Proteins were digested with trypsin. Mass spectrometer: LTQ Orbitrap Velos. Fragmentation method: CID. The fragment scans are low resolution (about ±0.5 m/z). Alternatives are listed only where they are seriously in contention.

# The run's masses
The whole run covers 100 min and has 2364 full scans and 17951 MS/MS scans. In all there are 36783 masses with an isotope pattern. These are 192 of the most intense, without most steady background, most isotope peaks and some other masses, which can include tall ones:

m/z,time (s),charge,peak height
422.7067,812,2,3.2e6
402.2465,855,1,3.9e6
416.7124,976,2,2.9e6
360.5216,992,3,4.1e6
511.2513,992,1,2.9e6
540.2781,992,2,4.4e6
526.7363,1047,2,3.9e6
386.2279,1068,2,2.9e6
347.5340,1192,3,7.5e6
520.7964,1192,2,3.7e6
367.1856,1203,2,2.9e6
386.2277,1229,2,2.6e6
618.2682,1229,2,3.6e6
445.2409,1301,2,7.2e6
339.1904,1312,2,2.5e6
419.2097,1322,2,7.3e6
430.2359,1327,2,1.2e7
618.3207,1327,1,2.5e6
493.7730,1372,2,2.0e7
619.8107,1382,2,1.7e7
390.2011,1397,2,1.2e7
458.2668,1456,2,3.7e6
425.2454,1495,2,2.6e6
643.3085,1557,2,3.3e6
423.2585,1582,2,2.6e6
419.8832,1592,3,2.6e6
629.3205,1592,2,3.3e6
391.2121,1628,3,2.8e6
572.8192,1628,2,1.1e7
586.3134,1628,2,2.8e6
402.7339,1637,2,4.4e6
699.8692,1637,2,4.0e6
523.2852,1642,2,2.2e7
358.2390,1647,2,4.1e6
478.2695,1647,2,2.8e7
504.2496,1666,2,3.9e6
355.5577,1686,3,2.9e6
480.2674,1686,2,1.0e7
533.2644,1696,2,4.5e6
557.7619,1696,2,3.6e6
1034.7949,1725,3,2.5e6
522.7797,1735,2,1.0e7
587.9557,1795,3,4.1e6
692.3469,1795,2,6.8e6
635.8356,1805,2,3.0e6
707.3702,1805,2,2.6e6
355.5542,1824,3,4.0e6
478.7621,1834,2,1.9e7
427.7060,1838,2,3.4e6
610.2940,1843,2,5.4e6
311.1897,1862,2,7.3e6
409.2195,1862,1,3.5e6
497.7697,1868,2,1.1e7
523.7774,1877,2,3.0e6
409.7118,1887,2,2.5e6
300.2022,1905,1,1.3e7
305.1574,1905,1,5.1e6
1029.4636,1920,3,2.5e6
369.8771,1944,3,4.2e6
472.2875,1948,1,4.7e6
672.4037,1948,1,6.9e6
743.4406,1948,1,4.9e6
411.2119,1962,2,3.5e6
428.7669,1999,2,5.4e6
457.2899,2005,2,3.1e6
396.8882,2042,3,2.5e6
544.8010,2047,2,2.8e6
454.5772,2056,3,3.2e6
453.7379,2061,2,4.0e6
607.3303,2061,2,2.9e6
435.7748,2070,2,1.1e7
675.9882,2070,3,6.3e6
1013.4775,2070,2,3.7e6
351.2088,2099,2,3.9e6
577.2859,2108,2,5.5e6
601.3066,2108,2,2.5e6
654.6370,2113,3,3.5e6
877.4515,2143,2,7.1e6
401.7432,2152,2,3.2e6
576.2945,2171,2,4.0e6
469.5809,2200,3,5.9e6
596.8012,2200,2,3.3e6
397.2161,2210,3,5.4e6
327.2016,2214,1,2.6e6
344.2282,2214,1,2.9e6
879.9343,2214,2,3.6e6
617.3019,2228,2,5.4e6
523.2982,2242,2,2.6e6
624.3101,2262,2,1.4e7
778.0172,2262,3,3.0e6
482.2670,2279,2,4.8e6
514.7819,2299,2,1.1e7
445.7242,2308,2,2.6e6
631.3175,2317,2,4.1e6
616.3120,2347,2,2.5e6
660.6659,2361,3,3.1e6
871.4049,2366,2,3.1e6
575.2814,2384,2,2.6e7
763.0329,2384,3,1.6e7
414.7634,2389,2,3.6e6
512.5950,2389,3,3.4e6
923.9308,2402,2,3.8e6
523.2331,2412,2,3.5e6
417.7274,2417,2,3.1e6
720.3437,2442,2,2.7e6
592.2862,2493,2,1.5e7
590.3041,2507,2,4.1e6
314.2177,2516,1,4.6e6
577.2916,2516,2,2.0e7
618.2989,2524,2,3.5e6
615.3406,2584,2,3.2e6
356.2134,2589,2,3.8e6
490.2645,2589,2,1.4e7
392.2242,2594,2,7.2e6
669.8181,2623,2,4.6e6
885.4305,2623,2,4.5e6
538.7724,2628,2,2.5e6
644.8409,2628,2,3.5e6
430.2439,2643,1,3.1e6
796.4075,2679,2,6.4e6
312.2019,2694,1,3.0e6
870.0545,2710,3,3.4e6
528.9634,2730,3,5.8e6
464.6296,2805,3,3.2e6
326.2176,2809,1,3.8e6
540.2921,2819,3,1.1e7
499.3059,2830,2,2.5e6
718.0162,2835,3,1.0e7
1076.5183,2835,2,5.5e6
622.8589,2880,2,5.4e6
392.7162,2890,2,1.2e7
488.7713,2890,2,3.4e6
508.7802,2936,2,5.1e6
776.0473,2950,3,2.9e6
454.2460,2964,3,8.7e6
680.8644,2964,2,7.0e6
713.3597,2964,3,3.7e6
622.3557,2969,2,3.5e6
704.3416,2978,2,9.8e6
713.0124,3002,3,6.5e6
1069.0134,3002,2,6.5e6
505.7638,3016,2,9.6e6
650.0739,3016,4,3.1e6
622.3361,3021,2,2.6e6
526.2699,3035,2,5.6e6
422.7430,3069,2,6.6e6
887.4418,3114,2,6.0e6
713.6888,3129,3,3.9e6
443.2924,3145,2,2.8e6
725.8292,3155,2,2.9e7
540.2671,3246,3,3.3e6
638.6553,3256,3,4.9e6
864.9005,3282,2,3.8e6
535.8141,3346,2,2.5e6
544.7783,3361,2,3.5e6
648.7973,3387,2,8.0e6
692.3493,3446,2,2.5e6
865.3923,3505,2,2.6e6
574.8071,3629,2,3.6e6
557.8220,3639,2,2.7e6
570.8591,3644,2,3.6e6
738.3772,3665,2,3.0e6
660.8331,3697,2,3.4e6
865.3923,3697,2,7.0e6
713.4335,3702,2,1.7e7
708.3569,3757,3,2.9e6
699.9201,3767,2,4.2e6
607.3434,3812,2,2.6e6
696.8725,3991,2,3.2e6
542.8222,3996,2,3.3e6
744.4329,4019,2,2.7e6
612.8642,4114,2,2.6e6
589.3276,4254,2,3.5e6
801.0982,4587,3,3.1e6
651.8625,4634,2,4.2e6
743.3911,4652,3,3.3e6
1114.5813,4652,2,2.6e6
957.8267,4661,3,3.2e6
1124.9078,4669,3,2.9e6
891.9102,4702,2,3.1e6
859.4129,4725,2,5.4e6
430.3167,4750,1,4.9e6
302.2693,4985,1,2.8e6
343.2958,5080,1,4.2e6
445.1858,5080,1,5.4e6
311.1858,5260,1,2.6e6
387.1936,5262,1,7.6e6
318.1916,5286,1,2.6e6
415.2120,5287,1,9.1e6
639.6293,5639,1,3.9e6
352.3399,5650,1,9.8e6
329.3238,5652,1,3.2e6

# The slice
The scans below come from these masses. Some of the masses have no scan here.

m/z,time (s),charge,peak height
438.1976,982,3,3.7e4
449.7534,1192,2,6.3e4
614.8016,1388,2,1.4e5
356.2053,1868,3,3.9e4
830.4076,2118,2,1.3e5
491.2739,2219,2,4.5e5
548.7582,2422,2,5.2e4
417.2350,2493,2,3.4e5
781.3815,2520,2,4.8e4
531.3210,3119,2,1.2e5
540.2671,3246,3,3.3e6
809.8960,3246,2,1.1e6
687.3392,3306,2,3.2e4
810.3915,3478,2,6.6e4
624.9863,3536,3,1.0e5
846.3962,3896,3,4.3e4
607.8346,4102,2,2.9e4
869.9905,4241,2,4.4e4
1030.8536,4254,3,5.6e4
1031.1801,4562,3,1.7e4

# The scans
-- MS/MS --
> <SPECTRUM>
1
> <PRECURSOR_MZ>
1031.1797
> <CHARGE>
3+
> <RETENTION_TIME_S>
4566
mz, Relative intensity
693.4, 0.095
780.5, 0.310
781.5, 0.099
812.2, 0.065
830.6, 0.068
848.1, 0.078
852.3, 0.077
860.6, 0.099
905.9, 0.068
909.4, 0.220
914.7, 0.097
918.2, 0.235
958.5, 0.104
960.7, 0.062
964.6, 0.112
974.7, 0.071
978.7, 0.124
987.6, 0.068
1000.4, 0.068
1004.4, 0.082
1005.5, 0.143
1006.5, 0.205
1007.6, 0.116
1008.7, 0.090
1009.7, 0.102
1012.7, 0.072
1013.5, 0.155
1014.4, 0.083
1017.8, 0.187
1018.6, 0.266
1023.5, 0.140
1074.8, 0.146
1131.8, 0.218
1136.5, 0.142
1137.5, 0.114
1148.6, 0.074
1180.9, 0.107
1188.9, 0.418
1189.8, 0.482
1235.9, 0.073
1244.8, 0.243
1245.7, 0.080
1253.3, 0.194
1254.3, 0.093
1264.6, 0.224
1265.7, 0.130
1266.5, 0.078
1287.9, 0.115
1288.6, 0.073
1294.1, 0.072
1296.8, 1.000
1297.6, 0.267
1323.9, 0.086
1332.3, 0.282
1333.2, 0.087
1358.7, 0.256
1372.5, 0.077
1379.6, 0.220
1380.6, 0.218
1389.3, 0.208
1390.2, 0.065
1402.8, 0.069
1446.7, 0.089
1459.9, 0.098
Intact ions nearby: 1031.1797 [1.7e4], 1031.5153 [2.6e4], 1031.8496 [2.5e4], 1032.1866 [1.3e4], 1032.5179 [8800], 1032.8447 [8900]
Ion assignments: 693.4 is y5, 780.5 is y6 +S, 909.4 is y7 +E, 1023.5 is y8 +N, 1136.5 is y9 +I, 1264.6 is y10 +Q, 1379.6 is y11 +D, 860.6 is y14(2+) +KLV, 1074.8 is y18(2+), 1131.8 is y19(2+) +N, 1188.9 is y20(2+) +N(+0.98), 1253.3 is y21(2+) +Q, 1296.8 is y22(2+) +S, 1332.3 is y23(2+) +A, 1389.3 is y24(2+) +N, 1446.7 is y25(2+) +N, 1372.5 is b13, 914.7 is b17(2+), 978.7 is b18(2+) +Q, 1402.8 is b25(2+), 1005.5 is y8-H2O, 1006.5 is y8-NH3, 848.1 is b16-H2O(2+), 781.5 is y6+i, 1007.6 is y8-NH3+i, 1137.5 is y9+i, 1265.7 is y10+i, 1380.6 is y11+i
Proposed peptides:
1) SLNNASQN(+0.98)NVSIEKLVDQINESNQYIR (tentative)
2) SLNNASQNN(+0.98)VSIEKLVDQINESNQYIR (doubtful)
3) SLNNASQ(+0.98)NNVSIEKLVDQINESNQYIR (doubtful)

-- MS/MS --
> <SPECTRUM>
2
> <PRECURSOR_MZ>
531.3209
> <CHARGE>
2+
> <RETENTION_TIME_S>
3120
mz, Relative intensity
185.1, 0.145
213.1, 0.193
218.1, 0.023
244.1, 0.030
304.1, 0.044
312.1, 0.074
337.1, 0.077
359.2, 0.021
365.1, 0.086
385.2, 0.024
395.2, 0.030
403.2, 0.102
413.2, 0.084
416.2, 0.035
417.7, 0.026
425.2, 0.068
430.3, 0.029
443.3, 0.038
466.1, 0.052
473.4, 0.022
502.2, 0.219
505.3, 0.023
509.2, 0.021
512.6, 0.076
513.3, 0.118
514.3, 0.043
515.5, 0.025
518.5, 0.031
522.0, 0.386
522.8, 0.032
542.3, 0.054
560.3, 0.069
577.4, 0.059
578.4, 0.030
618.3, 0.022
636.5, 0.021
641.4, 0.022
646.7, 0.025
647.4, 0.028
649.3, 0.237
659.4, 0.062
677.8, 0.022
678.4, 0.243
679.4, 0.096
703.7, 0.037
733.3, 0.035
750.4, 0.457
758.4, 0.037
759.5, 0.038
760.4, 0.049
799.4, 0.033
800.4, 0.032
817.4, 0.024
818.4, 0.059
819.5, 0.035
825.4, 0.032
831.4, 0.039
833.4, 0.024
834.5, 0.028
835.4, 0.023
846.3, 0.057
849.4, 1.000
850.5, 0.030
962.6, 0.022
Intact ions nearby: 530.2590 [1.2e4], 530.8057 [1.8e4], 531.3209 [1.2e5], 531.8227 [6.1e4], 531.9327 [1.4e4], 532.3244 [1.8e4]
Ion assignments: 304.1 is y2 +ER, 403.2 is y3 +V, 502.2 is y4 +V, 649.3 is y5 +F, 849.4 is y7 +IS, 962.6 is y8 +I, 213.1 is b2 +VI, 413.2 is b4 +IS, 560.3 is b5 +F, 659.4 is b6 +V, 758.4 is b7 +V, 831.4 is y7-H2O, 395.2 is b4-H2O, 542.3 is b5-H2O, 641.4 is b6-H2O, 185.1 is a2, 522.0 is precursor-H2O(2+), 850.5 is y7+i
Proposed peptides:
1) VIISFVVER (confident)

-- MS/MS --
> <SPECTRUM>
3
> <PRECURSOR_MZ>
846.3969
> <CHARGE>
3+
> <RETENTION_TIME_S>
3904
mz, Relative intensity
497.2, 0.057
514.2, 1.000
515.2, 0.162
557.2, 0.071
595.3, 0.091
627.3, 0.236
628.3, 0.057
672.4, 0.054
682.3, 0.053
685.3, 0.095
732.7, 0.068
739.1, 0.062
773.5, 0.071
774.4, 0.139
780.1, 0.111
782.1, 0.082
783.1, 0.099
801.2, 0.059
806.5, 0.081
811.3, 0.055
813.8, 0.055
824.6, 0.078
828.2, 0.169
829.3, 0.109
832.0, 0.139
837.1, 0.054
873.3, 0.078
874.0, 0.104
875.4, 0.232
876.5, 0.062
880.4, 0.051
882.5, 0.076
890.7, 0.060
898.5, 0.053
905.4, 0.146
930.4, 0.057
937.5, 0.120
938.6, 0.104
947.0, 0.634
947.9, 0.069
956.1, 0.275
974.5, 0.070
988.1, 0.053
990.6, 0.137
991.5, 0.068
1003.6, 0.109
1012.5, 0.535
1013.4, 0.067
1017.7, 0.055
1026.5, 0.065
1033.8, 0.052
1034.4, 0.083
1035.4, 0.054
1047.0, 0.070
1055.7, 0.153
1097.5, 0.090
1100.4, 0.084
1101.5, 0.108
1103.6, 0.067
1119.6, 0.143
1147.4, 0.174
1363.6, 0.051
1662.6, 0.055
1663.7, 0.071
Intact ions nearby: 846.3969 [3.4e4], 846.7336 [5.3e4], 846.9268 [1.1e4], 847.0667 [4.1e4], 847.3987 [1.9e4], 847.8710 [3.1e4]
Ion assignments: 514.2 is y4, 627.3 is y5 +I, 774.4 is y6 +M(+15.99), 875.4 is y7 +T, 974.5 is y8 +V, 1103.6 is y9 +E, 898.5 is y15(2+), 1055.7 is y18(2+) +EQG, 1119.6 is y19(2+) +Q, 557.2 is b5, 685.3 is b6 +Q, 905.4 is b8 +GY, 1034.4 is b9 +E, 1147.4 is b10 +L, 1363.6 is b12 +DT, 682.3 is b12(2+), 1662.6 is b15 +AEV, 832.0 is b15(2+), 882.5 is b16(2+) +T, 956.1 is b17(2+) +M(+15.99), 1012.5 is b18(2+) +I, 497.2 is y4-NH3, 947.0 is b17-H2O(2+), 1003.6 is b18-H2O(2+), 515.2 is y4+i, 628.3 is y5+i, 876.5 is y7+i, 1035.4 is b9+i
Proposed peptides:
1) DALQEQGYELDTAEVTM(+15.99)IPQNR (confident)

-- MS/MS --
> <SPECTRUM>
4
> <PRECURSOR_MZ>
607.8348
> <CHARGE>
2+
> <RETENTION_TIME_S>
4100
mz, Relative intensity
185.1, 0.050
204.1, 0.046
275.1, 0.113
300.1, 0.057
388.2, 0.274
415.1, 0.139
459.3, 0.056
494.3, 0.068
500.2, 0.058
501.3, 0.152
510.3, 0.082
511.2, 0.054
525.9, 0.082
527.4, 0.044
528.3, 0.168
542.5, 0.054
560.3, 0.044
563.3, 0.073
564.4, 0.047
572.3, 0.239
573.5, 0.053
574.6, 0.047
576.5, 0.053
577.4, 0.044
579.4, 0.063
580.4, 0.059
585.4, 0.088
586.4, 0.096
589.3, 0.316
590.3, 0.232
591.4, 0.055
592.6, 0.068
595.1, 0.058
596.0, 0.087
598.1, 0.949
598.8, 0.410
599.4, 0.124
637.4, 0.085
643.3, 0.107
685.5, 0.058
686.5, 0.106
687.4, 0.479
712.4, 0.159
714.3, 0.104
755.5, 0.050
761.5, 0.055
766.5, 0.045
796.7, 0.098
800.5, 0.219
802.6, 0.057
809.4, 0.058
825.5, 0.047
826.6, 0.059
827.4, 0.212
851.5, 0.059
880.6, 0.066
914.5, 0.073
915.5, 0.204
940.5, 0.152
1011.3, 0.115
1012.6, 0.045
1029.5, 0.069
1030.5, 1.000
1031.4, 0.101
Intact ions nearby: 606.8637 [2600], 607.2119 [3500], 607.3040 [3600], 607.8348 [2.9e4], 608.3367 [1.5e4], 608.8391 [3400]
Ion assignments: 204.1 is y2 +GK, 275.1 is y3 +A, 388.2 is y4 +I, 501.3 is y5 +I, 572.3 is y6 +A, 687.4 is y7 +N(+0.98), 800.5 is y8 +L, 915.5 is y9 +D, 1030.5 is y10 +D, 185.1 is b2 +AI, 300.1 is b3 +D, 415.1 is b4 +D, 528.3 is b5 +L, 643.3 is b6 +N(+0.98), 714.3 is b7 +A, 827.4 is b8 +I, 940.5 is b9 +I, 510.3 is b5-H2O, 809.4 is b8-H2O, 500.2 is a5, 598.8 is precursor-H2O(2+), 573.5 is y6+i, 1031.4 is y10+i
Proposed peptides:
1) AIDDLN(+0.98)AIIAGK (confident)

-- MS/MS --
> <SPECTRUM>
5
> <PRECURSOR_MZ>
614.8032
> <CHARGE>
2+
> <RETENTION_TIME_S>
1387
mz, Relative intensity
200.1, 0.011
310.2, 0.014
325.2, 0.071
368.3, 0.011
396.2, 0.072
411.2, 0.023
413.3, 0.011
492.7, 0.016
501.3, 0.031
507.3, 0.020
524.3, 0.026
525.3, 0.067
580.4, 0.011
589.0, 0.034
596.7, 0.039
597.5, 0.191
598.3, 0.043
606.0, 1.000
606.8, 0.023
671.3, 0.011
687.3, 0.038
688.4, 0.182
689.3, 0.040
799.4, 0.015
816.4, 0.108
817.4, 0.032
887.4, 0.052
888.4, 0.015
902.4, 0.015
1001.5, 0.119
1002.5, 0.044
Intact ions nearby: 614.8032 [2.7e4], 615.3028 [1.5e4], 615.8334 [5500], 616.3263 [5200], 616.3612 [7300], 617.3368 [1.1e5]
Ion assignments: 310.2 is y2 +YK, 411.2 is y3 +T, 525.3 is y4 +N, 688.4 is y5 +Y, 816.4 is y6 +Q, 887.4 is y7 +A, 1001.5 is y8 +N, 501.3 is y8(2+), 325.2 is b3-NH3, 396.2 is b4-NH3, 524.3 is b5-NH3, 687.3 is b6-NH3, 902.4 is b8-NH3, 606.0 is precursor-H2O(2+), 689.3 is y5+i, 817.4 is y6+i, 888.4 is y7+i, 1002.5 is y8+i
Proposed peptides:
1) QVNAQYNTYK (confident)

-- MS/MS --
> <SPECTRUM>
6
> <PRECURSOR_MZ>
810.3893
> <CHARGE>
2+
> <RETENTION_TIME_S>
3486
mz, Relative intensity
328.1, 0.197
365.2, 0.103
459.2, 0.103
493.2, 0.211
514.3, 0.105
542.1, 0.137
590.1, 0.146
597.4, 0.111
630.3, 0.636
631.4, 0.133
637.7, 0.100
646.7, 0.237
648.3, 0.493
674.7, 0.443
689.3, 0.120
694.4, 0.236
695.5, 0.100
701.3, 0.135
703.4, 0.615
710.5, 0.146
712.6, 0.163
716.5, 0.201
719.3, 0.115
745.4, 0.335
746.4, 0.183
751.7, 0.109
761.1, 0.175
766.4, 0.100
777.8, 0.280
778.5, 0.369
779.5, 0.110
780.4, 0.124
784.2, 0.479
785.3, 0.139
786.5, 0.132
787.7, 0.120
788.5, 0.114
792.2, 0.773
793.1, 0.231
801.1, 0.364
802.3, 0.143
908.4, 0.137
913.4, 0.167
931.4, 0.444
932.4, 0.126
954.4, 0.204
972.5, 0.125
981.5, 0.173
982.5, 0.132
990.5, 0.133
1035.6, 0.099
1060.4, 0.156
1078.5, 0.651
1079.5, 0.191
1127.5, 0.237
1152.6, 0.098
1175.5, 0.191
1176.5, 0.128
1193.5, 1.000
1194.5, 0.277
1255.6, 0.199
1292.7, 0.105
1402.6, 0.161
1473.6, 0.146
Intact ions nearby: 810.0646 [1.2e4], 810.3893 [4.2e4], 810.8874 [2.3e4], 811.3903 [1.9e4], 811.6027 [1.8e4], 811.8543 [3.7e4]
Ion assignments: 365.2 is y3 +FAK, 493.2 is y4 +Q, 630.3 is y5 +H, 745.4 is y6 +N(+0.98), 802.3 is y7 +G, 931.4 is y8 +E, 1078.5 is y9 +F, 1193.5 is y10 +D, 597.4 is y10(2+), 1292.7 is y11 +V, 646.7 is y11(2+), 703.4 is y12(2+) +L, 761.1 is y13(2+) +D, 328.1 is b3 +VDL, 542.1 is b5 +VD, 689.3 is b6 +F, 990.5 is b9 +EGN(+0.98), 1127.5 is b10 +H, 1255.6 is b11 +Q, 1402.6 is b12 +F, 1473.6 is b13 +A, 913.4 is y8-H2O, 1175.5 is y10-H2O, 972.5 is b9-H2O, 514.3 is a5, 801.1 is precursor-H2O(2+), 631.4 is y5+i, 746.4 is y6+i, 932.4 is y8+i, 1079.5 is y9+i, 1194.5 is y10+i
Proposed peptides:
1) VDLVDFEGN(+0.98)HQFAK (confident)

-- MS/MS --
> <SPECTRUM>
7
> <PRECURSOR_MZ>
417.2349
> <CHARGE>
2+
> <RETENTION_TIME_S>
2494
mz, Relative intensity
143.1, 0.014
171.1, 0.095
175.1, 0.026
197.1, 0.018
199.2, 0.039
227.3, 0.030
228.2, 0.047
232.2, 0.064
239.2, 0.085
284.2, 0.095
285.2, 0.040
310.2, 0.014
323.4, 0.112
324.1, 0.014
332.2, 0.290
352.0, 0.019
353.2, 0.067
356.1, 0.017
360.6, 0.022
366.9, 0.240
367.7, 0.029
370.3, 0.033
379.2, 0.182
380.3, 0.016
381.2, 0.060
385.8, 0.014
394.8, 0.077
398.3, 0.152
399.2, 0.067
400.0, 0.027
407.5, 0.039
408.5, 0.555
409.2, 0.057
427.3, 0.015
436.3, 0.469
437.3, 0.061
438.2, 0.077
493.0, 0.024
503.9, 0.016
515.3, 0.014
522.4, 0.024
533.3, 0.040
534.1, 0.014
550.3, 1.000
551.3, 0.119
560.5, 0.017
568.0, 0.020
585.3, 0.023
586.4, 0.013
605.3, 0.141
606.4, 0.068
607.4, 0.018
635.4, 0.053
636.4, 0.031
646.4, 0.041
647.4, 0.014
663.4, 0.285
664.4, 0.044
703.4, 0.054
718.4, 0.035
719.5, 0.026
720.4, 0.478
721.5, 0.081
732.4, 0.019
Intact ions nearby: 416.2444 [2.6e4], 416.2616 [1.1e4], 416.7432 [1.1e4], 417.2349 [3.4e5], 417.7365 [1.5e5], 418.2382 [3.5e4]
Ion assignments: 175.1 is y1 +R, 232.2 is y2 +G, 379.2 is y3 +F, 436.3 is y4 +G, 550.3 is y5 +N, 663.4 is y6 +I, 332.2 is y6(2+), 720.4 is y7 +G, 171.1 is b2 +IG, 284.2 is b3 +I, 398.3 is b4 +N, 533.3 is y5-NH3, 646.4 is y6-NH3, 703.4 is y7-NH3, 381.2 is b4-NH3, 438.2 is b5-NH3, 585.3 is b6-NH3, 370.3 is a4, 408.5 is precursor-H2O(2+), 551.3 is y5+i, 647.4 is y6-NH3+i, 664.4 is y6+i, 721.5 is y7+i
Proposed peptides:
1) IGINGFGR (fairly confident)

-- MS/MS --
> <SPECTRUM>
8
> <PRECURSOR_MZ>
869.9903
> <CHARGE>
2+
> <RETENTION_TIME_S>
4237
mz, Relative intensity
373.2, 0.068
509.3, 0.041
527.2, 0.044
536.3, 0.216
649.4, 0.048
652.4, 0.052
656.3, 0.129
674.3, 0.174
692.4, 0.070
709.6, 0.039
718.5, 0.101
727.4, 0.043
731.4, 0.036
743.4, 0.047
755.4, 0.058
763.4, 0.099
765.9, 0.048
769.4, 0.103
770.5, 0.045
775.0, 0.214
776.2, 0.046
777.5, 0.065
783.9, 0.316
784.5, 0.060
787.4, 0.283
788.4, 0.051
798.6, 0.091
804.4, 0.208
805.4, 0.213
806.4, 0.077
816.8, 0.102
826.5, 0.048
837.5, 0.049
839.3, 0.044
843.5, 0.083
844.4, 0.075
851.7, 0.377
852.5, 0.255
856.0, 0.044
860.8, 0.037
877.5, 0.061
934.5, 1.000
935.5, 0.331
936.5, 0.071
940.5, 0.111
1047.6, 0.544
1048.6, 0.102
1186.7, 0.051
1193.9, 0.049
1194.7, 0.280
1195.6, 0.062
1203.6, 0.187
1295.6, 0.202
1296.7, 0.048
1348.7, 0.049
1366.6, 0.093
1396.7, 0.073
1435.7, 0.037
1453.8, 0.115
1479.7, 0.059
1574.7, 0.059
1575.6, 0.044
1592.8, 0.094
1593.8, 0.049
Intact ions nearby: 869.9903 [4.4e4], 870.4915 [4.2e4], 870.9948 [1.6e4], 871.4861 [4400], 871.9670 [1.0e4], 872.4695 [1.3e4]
Ion assignments: 373.2 is y3 +LLK, 536.3 is y4 +Y, 649.4 is y5 +I, 763.4 is y6 +N, 877.5 is y7 +N, 934.5 is y8 +G, 1047.6 is y9 +L, 1194.7 is y10 +F, 1295.6 is y11 +T, 1396.7 is y12 +T, 1453.8 is y13 +G, 727.4 is y13(2+), 783.9 is y14(2+) +I, 692.4 is b7, 805.4 is b8 +L, 1203.6 is b12, 1366.6 is b13 +Y, 1479.7 is b14 +L, 1592.8 is b15 +L, 1435.7 is y13-H2O, 718.5 is y13-H2O(2+), 775.0 is y14-H2O(2+), 527.2 is b6-H2O, 674.3 is b7-H2O, 787.4 is b8-H2O, 1186.7 is b12-NH3, 1348.7 is b13-H2O, 777.5 is a8, 806.4 is b8+i, 935.5 is y8+i, 1048.6 is y9+i, 1195.6 is y10+i, 1296.7 is y11+i, 1593.8 is b15+i
Proposed peptides:
1) TAIGTTFLGNNIYLLK (confident)

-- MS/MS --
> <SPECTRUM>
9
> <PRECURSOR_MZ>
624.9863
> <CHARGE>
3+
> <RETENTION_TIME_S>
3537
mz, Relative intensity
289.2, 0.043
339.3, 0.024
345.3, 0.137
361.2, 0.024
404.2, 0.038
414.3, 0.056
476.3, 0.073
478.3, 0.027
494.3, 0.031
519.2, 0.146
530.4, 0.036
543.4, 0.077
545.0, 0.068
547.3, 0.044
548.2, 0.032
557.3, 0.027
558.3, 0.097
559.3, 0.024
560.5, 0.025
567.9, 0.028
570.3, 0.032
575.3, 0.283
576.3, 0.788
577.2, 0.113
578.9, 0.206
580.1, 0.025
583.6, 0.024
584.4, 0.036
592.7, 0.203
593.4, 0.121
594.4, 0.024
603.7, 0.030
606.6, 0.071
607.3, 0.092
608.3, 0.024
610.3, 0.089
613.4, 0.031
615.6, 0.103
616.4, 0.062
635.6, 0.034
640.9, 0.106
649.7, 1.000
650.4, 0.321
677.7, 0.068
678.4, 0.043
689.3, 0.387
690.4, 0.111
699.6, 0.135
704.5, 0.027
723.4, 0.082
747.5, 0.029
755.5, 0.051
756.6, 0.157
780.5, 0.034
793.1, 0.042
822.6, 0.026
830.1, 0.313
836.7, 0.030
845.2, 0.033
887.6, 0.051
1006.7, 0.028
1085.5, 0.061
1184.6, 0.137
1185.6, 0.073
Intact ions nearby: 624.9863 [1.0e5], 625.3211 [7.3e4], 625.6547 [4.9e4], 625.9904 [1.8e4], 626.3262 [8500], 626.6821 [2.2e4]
Ion assignments: 289.2 is y2 +NR, 404.2 is y3 +D, 519.2 is y4 +D, 576.3 is y5 +G, 689.3 is y6 +I, 345.3 is y6(2+), 545.0 is y10(2+), 699.6 is y13(2+) +VPI, 756.6 is y14(2+) +N, 830.1 is y15(2+) +F, 887.6 is y16(2+) +D, 476.3 is b4, 575.3 is b5 +V, 1085.5 is b10, 543.4 is b10(2+), 1184.6 is b11 +V, 793.1 is b15(2+), 557.3 is b5-H2O, 558.3 is b5-NH3 or y5-H2O, 649.7 is y12(2+) or b12(2+), 577.2 is y5+i, 690.4 is y6+i, 1185.6 is b11+i
Proposed peptides:
1) VDFNVPIKDGVIGDDNR (confident)

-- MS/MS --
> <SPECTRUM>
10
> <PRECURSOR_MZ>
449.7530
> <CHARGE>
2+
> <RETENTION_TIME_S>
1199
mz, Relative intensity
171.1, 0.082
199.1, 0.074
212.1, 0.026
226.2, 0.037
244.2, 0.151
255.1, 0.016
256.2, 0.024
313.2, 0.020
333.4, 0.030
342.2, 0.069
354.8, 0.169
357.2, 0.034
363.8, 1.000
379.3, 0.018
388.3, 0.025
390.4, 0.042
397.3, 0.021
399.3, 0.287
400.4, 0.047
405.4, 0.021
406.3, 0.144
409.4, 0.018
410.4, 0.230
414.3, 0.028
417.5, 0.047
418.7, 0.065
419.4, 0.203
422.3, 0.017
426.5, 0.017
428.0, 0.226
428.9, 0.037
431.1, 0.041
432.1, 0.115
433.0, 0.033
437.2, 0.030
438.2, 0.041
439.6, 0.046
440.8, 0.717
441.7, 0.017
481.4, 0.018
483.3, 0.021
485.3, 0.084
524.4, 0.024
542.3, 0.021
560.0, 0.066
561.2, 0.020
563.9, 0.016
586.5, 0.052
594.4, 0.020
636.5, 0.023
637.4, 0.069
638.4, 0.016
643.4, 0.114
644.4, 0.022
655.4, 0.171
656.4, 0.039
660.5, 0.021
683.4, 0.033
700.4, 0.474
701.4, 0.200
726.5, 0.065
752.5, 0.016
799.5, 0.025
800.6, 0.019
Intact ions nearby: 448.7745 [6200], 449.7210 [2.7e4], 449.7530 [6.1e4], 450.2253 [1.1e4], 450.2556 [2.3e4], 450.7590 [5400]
Ion assignments: 244.2 is y2 +PK, 485.3 is y4 +QI, 414.3 is b4, 655.4 is b6 +QI, 637.4 is b6-H2O, 440.8 is precursor-H2O(2+)
Proposed peptides:
1) ELNGQIPK (leaning)

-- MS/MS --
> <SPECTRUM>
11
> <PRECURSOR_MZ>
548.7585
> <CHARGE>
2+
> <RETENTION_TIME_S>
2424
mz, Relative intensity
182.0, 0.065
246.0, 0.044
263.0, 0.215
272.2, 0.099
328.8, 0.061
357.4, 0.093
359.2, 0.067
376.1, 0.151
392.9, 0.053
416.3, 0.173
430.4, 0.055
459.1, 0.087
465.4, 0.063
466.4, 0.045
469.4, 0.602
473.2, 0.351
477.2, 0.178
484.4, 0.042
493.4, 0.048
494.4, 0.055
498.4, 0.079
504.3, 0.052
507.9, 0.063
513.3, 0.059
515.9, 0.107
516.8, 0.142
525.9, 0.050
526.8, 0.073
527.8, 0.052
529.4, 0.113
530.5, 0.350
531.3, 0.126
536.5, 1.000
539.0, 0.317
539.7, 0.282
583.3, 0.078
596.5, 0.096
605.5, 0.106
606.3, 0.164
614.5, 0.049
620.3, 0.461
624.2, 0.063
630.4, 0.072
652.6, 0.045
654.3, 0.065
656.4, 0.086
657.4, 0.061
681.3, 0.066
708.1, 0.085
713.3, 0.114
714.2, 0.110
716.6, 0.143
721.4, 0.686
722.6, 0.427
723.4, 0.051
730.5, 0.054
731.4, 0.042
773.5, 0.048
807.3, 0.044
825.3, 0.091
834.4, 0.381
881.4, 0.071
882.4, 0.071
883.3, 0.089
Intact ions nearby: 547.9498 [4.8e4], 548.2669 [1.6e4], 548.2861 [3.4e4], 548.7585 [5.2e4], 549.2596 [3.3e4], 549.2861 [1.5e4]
Ion assignments: 272.2 is y2 +PR, 359.2 is y3 +S, 416.3 is y4 +G, 473.2 is y5 +G, 620.3 is y6 +F, 721.4 is y7 +T, 834.4 is y8 +I, 263.0 is b2 +DM(+15.99), 376.1 is b3 +I, 477.2 is b4 +T, 624.2 is b5 +F, 681.3 is b6 +G, 825.3 is b8 +GS, 606.3 is b5-H2O, 807.3 is b8-H2O, 539.7 is precursor-H2O(2+)
Proposed peptides:
1) DM(+15.99)ITFGGSPR (confident)

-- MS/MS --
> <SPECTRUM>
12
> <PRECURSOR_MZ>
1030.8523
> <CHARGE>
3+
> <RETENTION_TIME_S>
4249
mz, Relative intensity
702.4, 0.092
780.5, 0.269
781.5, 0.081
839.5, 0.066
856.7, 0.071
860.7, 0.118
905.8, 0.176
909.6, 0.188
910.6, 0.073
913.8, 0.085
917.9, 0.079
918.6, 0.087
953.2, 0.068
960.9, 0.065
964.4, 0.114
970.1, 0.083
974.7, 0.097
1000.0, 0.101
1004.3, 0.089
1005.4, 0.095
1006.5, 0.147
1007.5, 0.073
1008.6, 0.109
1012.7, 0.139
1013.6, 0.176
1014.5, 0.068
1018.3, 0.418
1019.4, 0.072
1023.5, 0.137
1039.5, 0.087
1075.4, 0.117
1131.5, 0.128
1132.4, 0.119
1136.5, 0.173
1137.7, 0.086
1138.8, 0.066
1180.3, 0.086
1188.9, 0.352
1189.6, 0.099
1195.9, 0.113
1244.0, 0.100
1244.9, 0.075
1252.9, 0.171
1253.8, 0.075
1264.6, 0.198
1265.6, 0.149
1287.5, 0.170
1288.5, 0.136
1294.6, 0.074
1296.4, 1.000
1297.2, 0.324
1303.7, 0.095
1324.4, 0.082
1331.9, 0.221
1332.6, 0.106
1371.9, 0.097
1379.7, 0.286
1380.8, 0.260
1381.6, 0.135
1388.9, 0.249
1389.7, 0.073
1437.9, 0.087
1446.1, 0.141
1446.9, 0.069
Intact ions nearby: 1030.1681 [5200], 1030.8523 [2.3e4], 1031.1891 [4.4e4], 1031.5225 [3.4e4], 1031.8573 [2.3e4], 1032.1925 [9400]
Ion assignments: 780.5 is y6, 909.6 is y7 +E, 1023.5 is y8 +N, 1136.5 is y9 +I, 1264.6 is y10 +Q, 1379.7 is y11 +D, 860.7 is y14(2+) +KLV, 1188.9 is y20(2+), 1252.9 is y21(2+) +Q, 1296.4 is y22(2+) +S, 1331.9 is y23(2+) +A, 1388.9 is y24(2+) +N, 856.7 is b16(2+), 1006.5 is y8-NH3, 781.5 is y6+i, 910.6 is y7+i, 1007.5 is y8-NH3+i, 1137.7 is y9+i, 1265.6 is y10+i, 1380.8 is y11+i
Proposed peptides:
1) SLNNASQNNVSIEKLVDQINESNQYIR (confident)

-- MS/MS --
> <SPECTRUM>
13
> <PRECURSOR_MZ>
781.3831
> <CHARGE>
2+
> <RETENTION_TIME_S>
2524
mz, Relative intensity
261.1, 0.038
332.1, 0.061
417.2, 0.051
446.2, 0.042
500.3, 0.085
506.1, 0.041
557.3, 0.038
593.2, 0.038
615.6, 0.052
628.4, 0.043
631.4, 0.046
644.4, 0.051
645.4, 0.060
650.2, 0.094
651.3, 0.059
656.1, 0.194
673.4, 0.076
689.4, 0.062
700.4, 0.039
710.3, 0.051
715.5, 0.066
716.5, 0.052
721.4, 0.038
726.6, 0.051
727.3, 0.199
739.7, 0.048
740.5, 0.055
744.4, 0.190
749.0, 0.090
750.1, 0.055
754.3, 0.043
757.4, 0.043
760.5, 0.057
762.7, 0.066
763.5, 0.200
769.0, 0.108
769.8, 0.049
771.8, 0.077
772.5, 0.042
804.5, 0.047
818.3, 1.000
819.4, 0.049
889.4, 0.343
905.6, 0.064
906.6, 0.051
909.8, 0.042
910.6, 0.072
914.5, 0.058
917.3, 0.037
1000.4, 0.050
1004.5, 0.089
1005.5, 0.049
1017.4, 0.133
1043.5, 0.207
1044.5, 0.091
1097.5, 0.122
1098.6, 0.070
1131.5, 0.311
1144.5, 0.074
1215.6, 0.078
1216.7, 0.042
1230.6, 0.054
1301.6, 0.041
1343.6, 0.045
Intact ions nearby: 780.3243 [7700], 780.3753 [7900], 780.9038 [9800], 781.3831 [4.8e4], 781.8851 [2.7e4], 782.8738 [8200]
Ion assignments: 506.1 is y4, 593.2 is y5 +S, 650.2 is y6 +G, 721.4 is y7 +A, 818.3 is y8 +P, 889.4 is y9 +A, 1017.4 is y10 +Q, 1131.5 is y11 +N, 1230.6 is y12 +V, 1301.6 is y13 +A, 261.1 is b2 +LF, 332.1 is b3 +A, 673.4 is b6 +VNQ, 744.4 is b7 +A, 1000.4 is y10-NH3, 500.3 is y10-H2O(2+), 727.3 is b7-NH3, 645.4 is a6, 772.5 is precursor-H2O(2+), 819.4 is y8+i
Proposed peptides:
1) LFAVNQAPAGSDTDR (confident)

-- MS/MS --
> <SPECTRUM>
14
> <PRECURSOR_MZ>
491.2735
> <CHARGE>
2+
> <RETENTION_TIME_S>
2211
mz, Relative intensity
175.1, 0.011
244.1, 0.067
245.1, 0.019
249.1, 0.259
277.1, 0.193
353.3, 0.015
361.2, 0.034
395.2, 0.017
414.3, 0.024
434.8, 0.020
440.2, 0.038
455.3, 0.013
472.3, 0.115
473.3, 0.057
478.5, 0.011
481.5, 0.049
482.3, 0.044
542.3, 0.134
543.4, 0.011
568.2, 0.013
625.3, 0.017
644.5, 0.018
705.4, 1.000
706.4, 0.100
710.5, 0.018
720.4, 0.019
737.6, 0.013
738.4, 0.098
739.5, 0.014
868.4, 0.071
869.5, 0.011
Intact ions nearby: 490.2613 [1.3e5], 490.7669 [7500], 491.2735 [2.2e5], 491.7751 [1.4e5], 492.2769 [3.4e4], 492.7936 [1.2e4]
Ion assignments: 244.1 is y2 +PK, 414.3 is y4 +GI, 542.3 is y6 +GA, 705.4 is y7 +Y, 868.4 is y8 +Y, 277.1 is b2 +IY, 440.2 is b3 +Y, 568.2 is b5 +GA, 625.3 is b6 +G, 738.4 is b7 +I, 249.1 is a2, 543.4 is y6+i, 706.4 is y7+i, 739.5 is b7+i, 869.5 is y8+i
Proposed peptides:
1) IYYGAGIPK (confident)

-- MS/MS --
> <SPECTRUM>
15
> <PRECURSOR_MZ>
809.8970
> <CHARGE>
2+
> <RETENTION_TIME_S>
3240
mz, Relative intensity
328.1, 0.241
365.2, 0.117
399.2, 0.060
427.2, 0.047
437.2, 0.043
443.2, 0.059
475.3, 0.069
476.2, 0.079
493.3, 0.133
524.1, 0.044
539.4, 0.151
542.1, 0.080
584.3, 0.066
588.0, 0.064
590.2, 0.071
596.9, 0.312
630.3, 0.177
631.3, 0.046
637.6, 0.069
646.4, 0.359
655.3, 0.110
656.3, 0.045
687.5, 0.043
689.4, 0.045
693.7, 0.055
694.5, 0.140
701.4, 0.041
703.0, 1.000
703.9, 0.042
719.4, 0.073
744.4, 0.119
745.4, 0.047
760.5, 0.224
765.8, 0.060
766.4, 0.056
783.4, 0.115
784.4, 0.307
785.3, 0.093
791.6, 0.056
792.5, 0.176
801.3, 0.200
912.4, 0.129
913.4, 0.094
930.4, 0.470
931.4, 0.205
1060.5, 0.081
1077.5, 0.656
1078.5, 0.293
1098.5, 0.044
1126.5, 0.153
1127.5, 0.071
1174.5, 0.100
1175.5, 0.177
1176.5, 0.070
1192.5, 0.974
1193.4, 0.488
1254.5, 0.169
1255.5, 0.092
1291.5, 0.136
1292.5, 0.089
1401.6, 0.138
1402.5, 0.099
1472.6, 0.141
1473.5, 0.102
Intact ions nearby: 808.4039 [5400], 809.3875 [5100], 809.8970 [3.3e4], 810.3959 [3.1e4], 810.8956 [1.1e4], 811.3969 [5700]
Against scan 6, this peptide measures about 0.98 Da lighter. Recurring here: that scan's b5, b6, y3, y4, y5, y10(2+), y11(2+) and y12(2+).
Ion assignments: 365.2 is y3 +FAK, 493.3 is y4 +Q, 630.3 is y5 +H, 744.4 is y6 +N, 930.4 is y8 +EG, 1077.5 is y9 +F, 539.4 is y9(2+), 1192.5 is y10 +D, 596.9 is y10(2+), 1291.5 is y11 +V, 646.4 is y11(2+), 703.0 is y12(2+) +L, 760.5 is y13(2+) +D, 328.1 is b3 +VDL, 427.2 is b4 +V, 542.1 is b5 +D, 689.4 is b6 +F, 1126.5 is b10, 1254.5 is b11 +Q, 1401.6 is b12 +F, 1472.6 is b13 +A, 475.3 is y4-H2O, 476.2 is y4-NH3, 784.4 is y7-NH3, 912.4 is y8-H2O, 1060.5 is y9-NH3, 1174.5 is y10-H2O, 1175.5 is y10-NH3, 524.1 is b5-H2O, 399.2 is a4, 1098.5 is a10, 631.3 is y5+i, 745.4 is y6+i, 785.3 is y7-NH3+i, 931.4 is y8+i, 1078.5 is y9+i, 1127.5 is b10+i, 1176.5 is y10-NH3+i, 1193.4 is y10+i, 1255.5 is b11+i, 1292.5 is y11+i, 1402.5 is b12+i, 1473.5 is b13+i
Proposed peptides:
1) VDLVDFEGNHQFAK (confident)

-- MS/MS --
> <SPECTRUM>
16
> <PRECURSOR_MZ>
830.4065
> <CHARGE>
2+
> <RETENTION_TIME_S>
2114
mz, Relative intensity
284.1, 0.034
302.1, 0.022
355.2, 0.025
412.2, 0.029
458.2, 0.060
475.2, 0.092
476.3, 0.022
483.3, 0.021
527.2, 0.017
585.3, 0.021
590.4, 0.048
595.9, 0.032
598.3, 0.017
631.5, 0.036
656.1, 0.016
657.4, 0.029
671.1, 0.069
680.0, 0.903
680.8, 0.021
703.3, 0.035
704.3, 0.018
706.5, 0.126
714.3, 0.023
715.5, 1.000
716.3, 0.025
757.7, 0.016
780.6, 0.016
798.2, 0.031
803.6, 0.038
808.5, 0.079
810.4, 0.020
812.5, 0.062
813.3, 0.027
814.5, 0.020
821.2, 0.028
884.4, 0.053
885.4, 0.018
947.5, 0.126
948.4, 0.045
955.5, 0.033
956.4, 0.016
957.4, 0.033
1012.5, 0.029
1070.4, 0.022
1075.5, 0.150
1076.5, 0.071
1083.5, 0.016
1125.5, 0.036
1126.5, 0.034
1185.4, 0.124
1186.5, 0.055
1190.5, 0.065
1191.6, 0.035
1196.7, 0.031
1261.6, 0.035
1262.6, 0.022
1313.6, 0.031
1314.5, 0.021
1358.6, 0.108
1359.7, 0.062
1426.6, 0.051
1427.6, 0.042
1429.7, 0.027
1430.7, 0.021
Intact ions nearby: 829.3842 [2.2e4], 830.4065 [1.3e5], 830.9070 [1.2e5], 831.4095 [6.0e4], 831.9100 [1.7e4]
Ion assignments: 475.2 is y4, 590.4 is y5 +D, 703.3 is y6 +L, 947.5 is y8 +DE, 1075.5 is y9 +K, 1190.5 is y10 +D, 595.9 is y10(2+), 1261.6 is y11 +A, 631.5 is y11(2+), 1358.6 is y12 +P, 680.0 is y12(2+), 1429.7 is y13 +A, 715.5 is y13(2+), 302.1 is b3 +TEA, 585.3 is b6 +PAD, 957.4 is b9 +KDE, 1070.4 is b10 +L, 1185.4 is b11 +D, 1313.6 is b12 +Q, 1426.6 is b13 +I, 458.2 is y4-NH3, 706.5 is y13-H2O(2+), 284.1 is b3-H2O, 810.4 is b8-H2O, 476.3 is y4+i, 704.3 is y6+i, 948.4 is y8+i, 1076.5 is y9+i, 1186.5 is b11+i, 1191.6 is y10+i, 1262.6 is y11+i, 1314.5 is b12+i, 1359.7 is y12+i, 1427.6 is b13+i, 1430.7 is y13+i
Proposed peptides:
1) TEAPADKDELDQISK (confident)

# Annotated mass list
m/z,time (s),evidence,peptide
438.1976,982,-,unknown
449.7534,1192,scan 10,ELNGQIPK (uncertain)
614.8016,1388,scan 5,QVNAQYNTYK
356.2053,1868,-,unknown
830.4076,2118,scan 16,TEAPADKDELDQISK
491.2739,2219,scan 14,IYYGAGIPK
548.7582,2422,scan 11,DM(+15.99)ITFGGSPR
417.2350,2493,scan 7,IGINGFGR
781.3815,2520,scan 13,LFAVNQAPAGSDTDR
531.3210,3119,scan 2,VIISFVVER
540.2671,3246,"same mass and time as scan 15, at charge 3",VDLVDFEGNHQFAK
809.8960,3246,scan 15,VDLVDFEGNHQFAK
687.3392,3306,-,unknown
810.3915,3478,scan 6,VDLVDFEGN(+0.98)HQFAK
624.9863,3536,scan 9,VDFNVPIKDGVIGDDNR
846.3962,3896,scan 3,DALQEQGYELDTAEVTM(+15.99)IPQNR
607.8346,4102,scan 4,AIDDLN(+0.98)AIIAGK
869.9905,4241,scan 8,TAIGTTFLGNNIYLLK
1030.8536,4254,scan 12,SLNNASQNNVSIEKLVDQINESNQYIR
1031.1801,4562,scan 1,SLNNASQN(+0.98)NVSIEKLVDQINESNQYIR (site uncertain)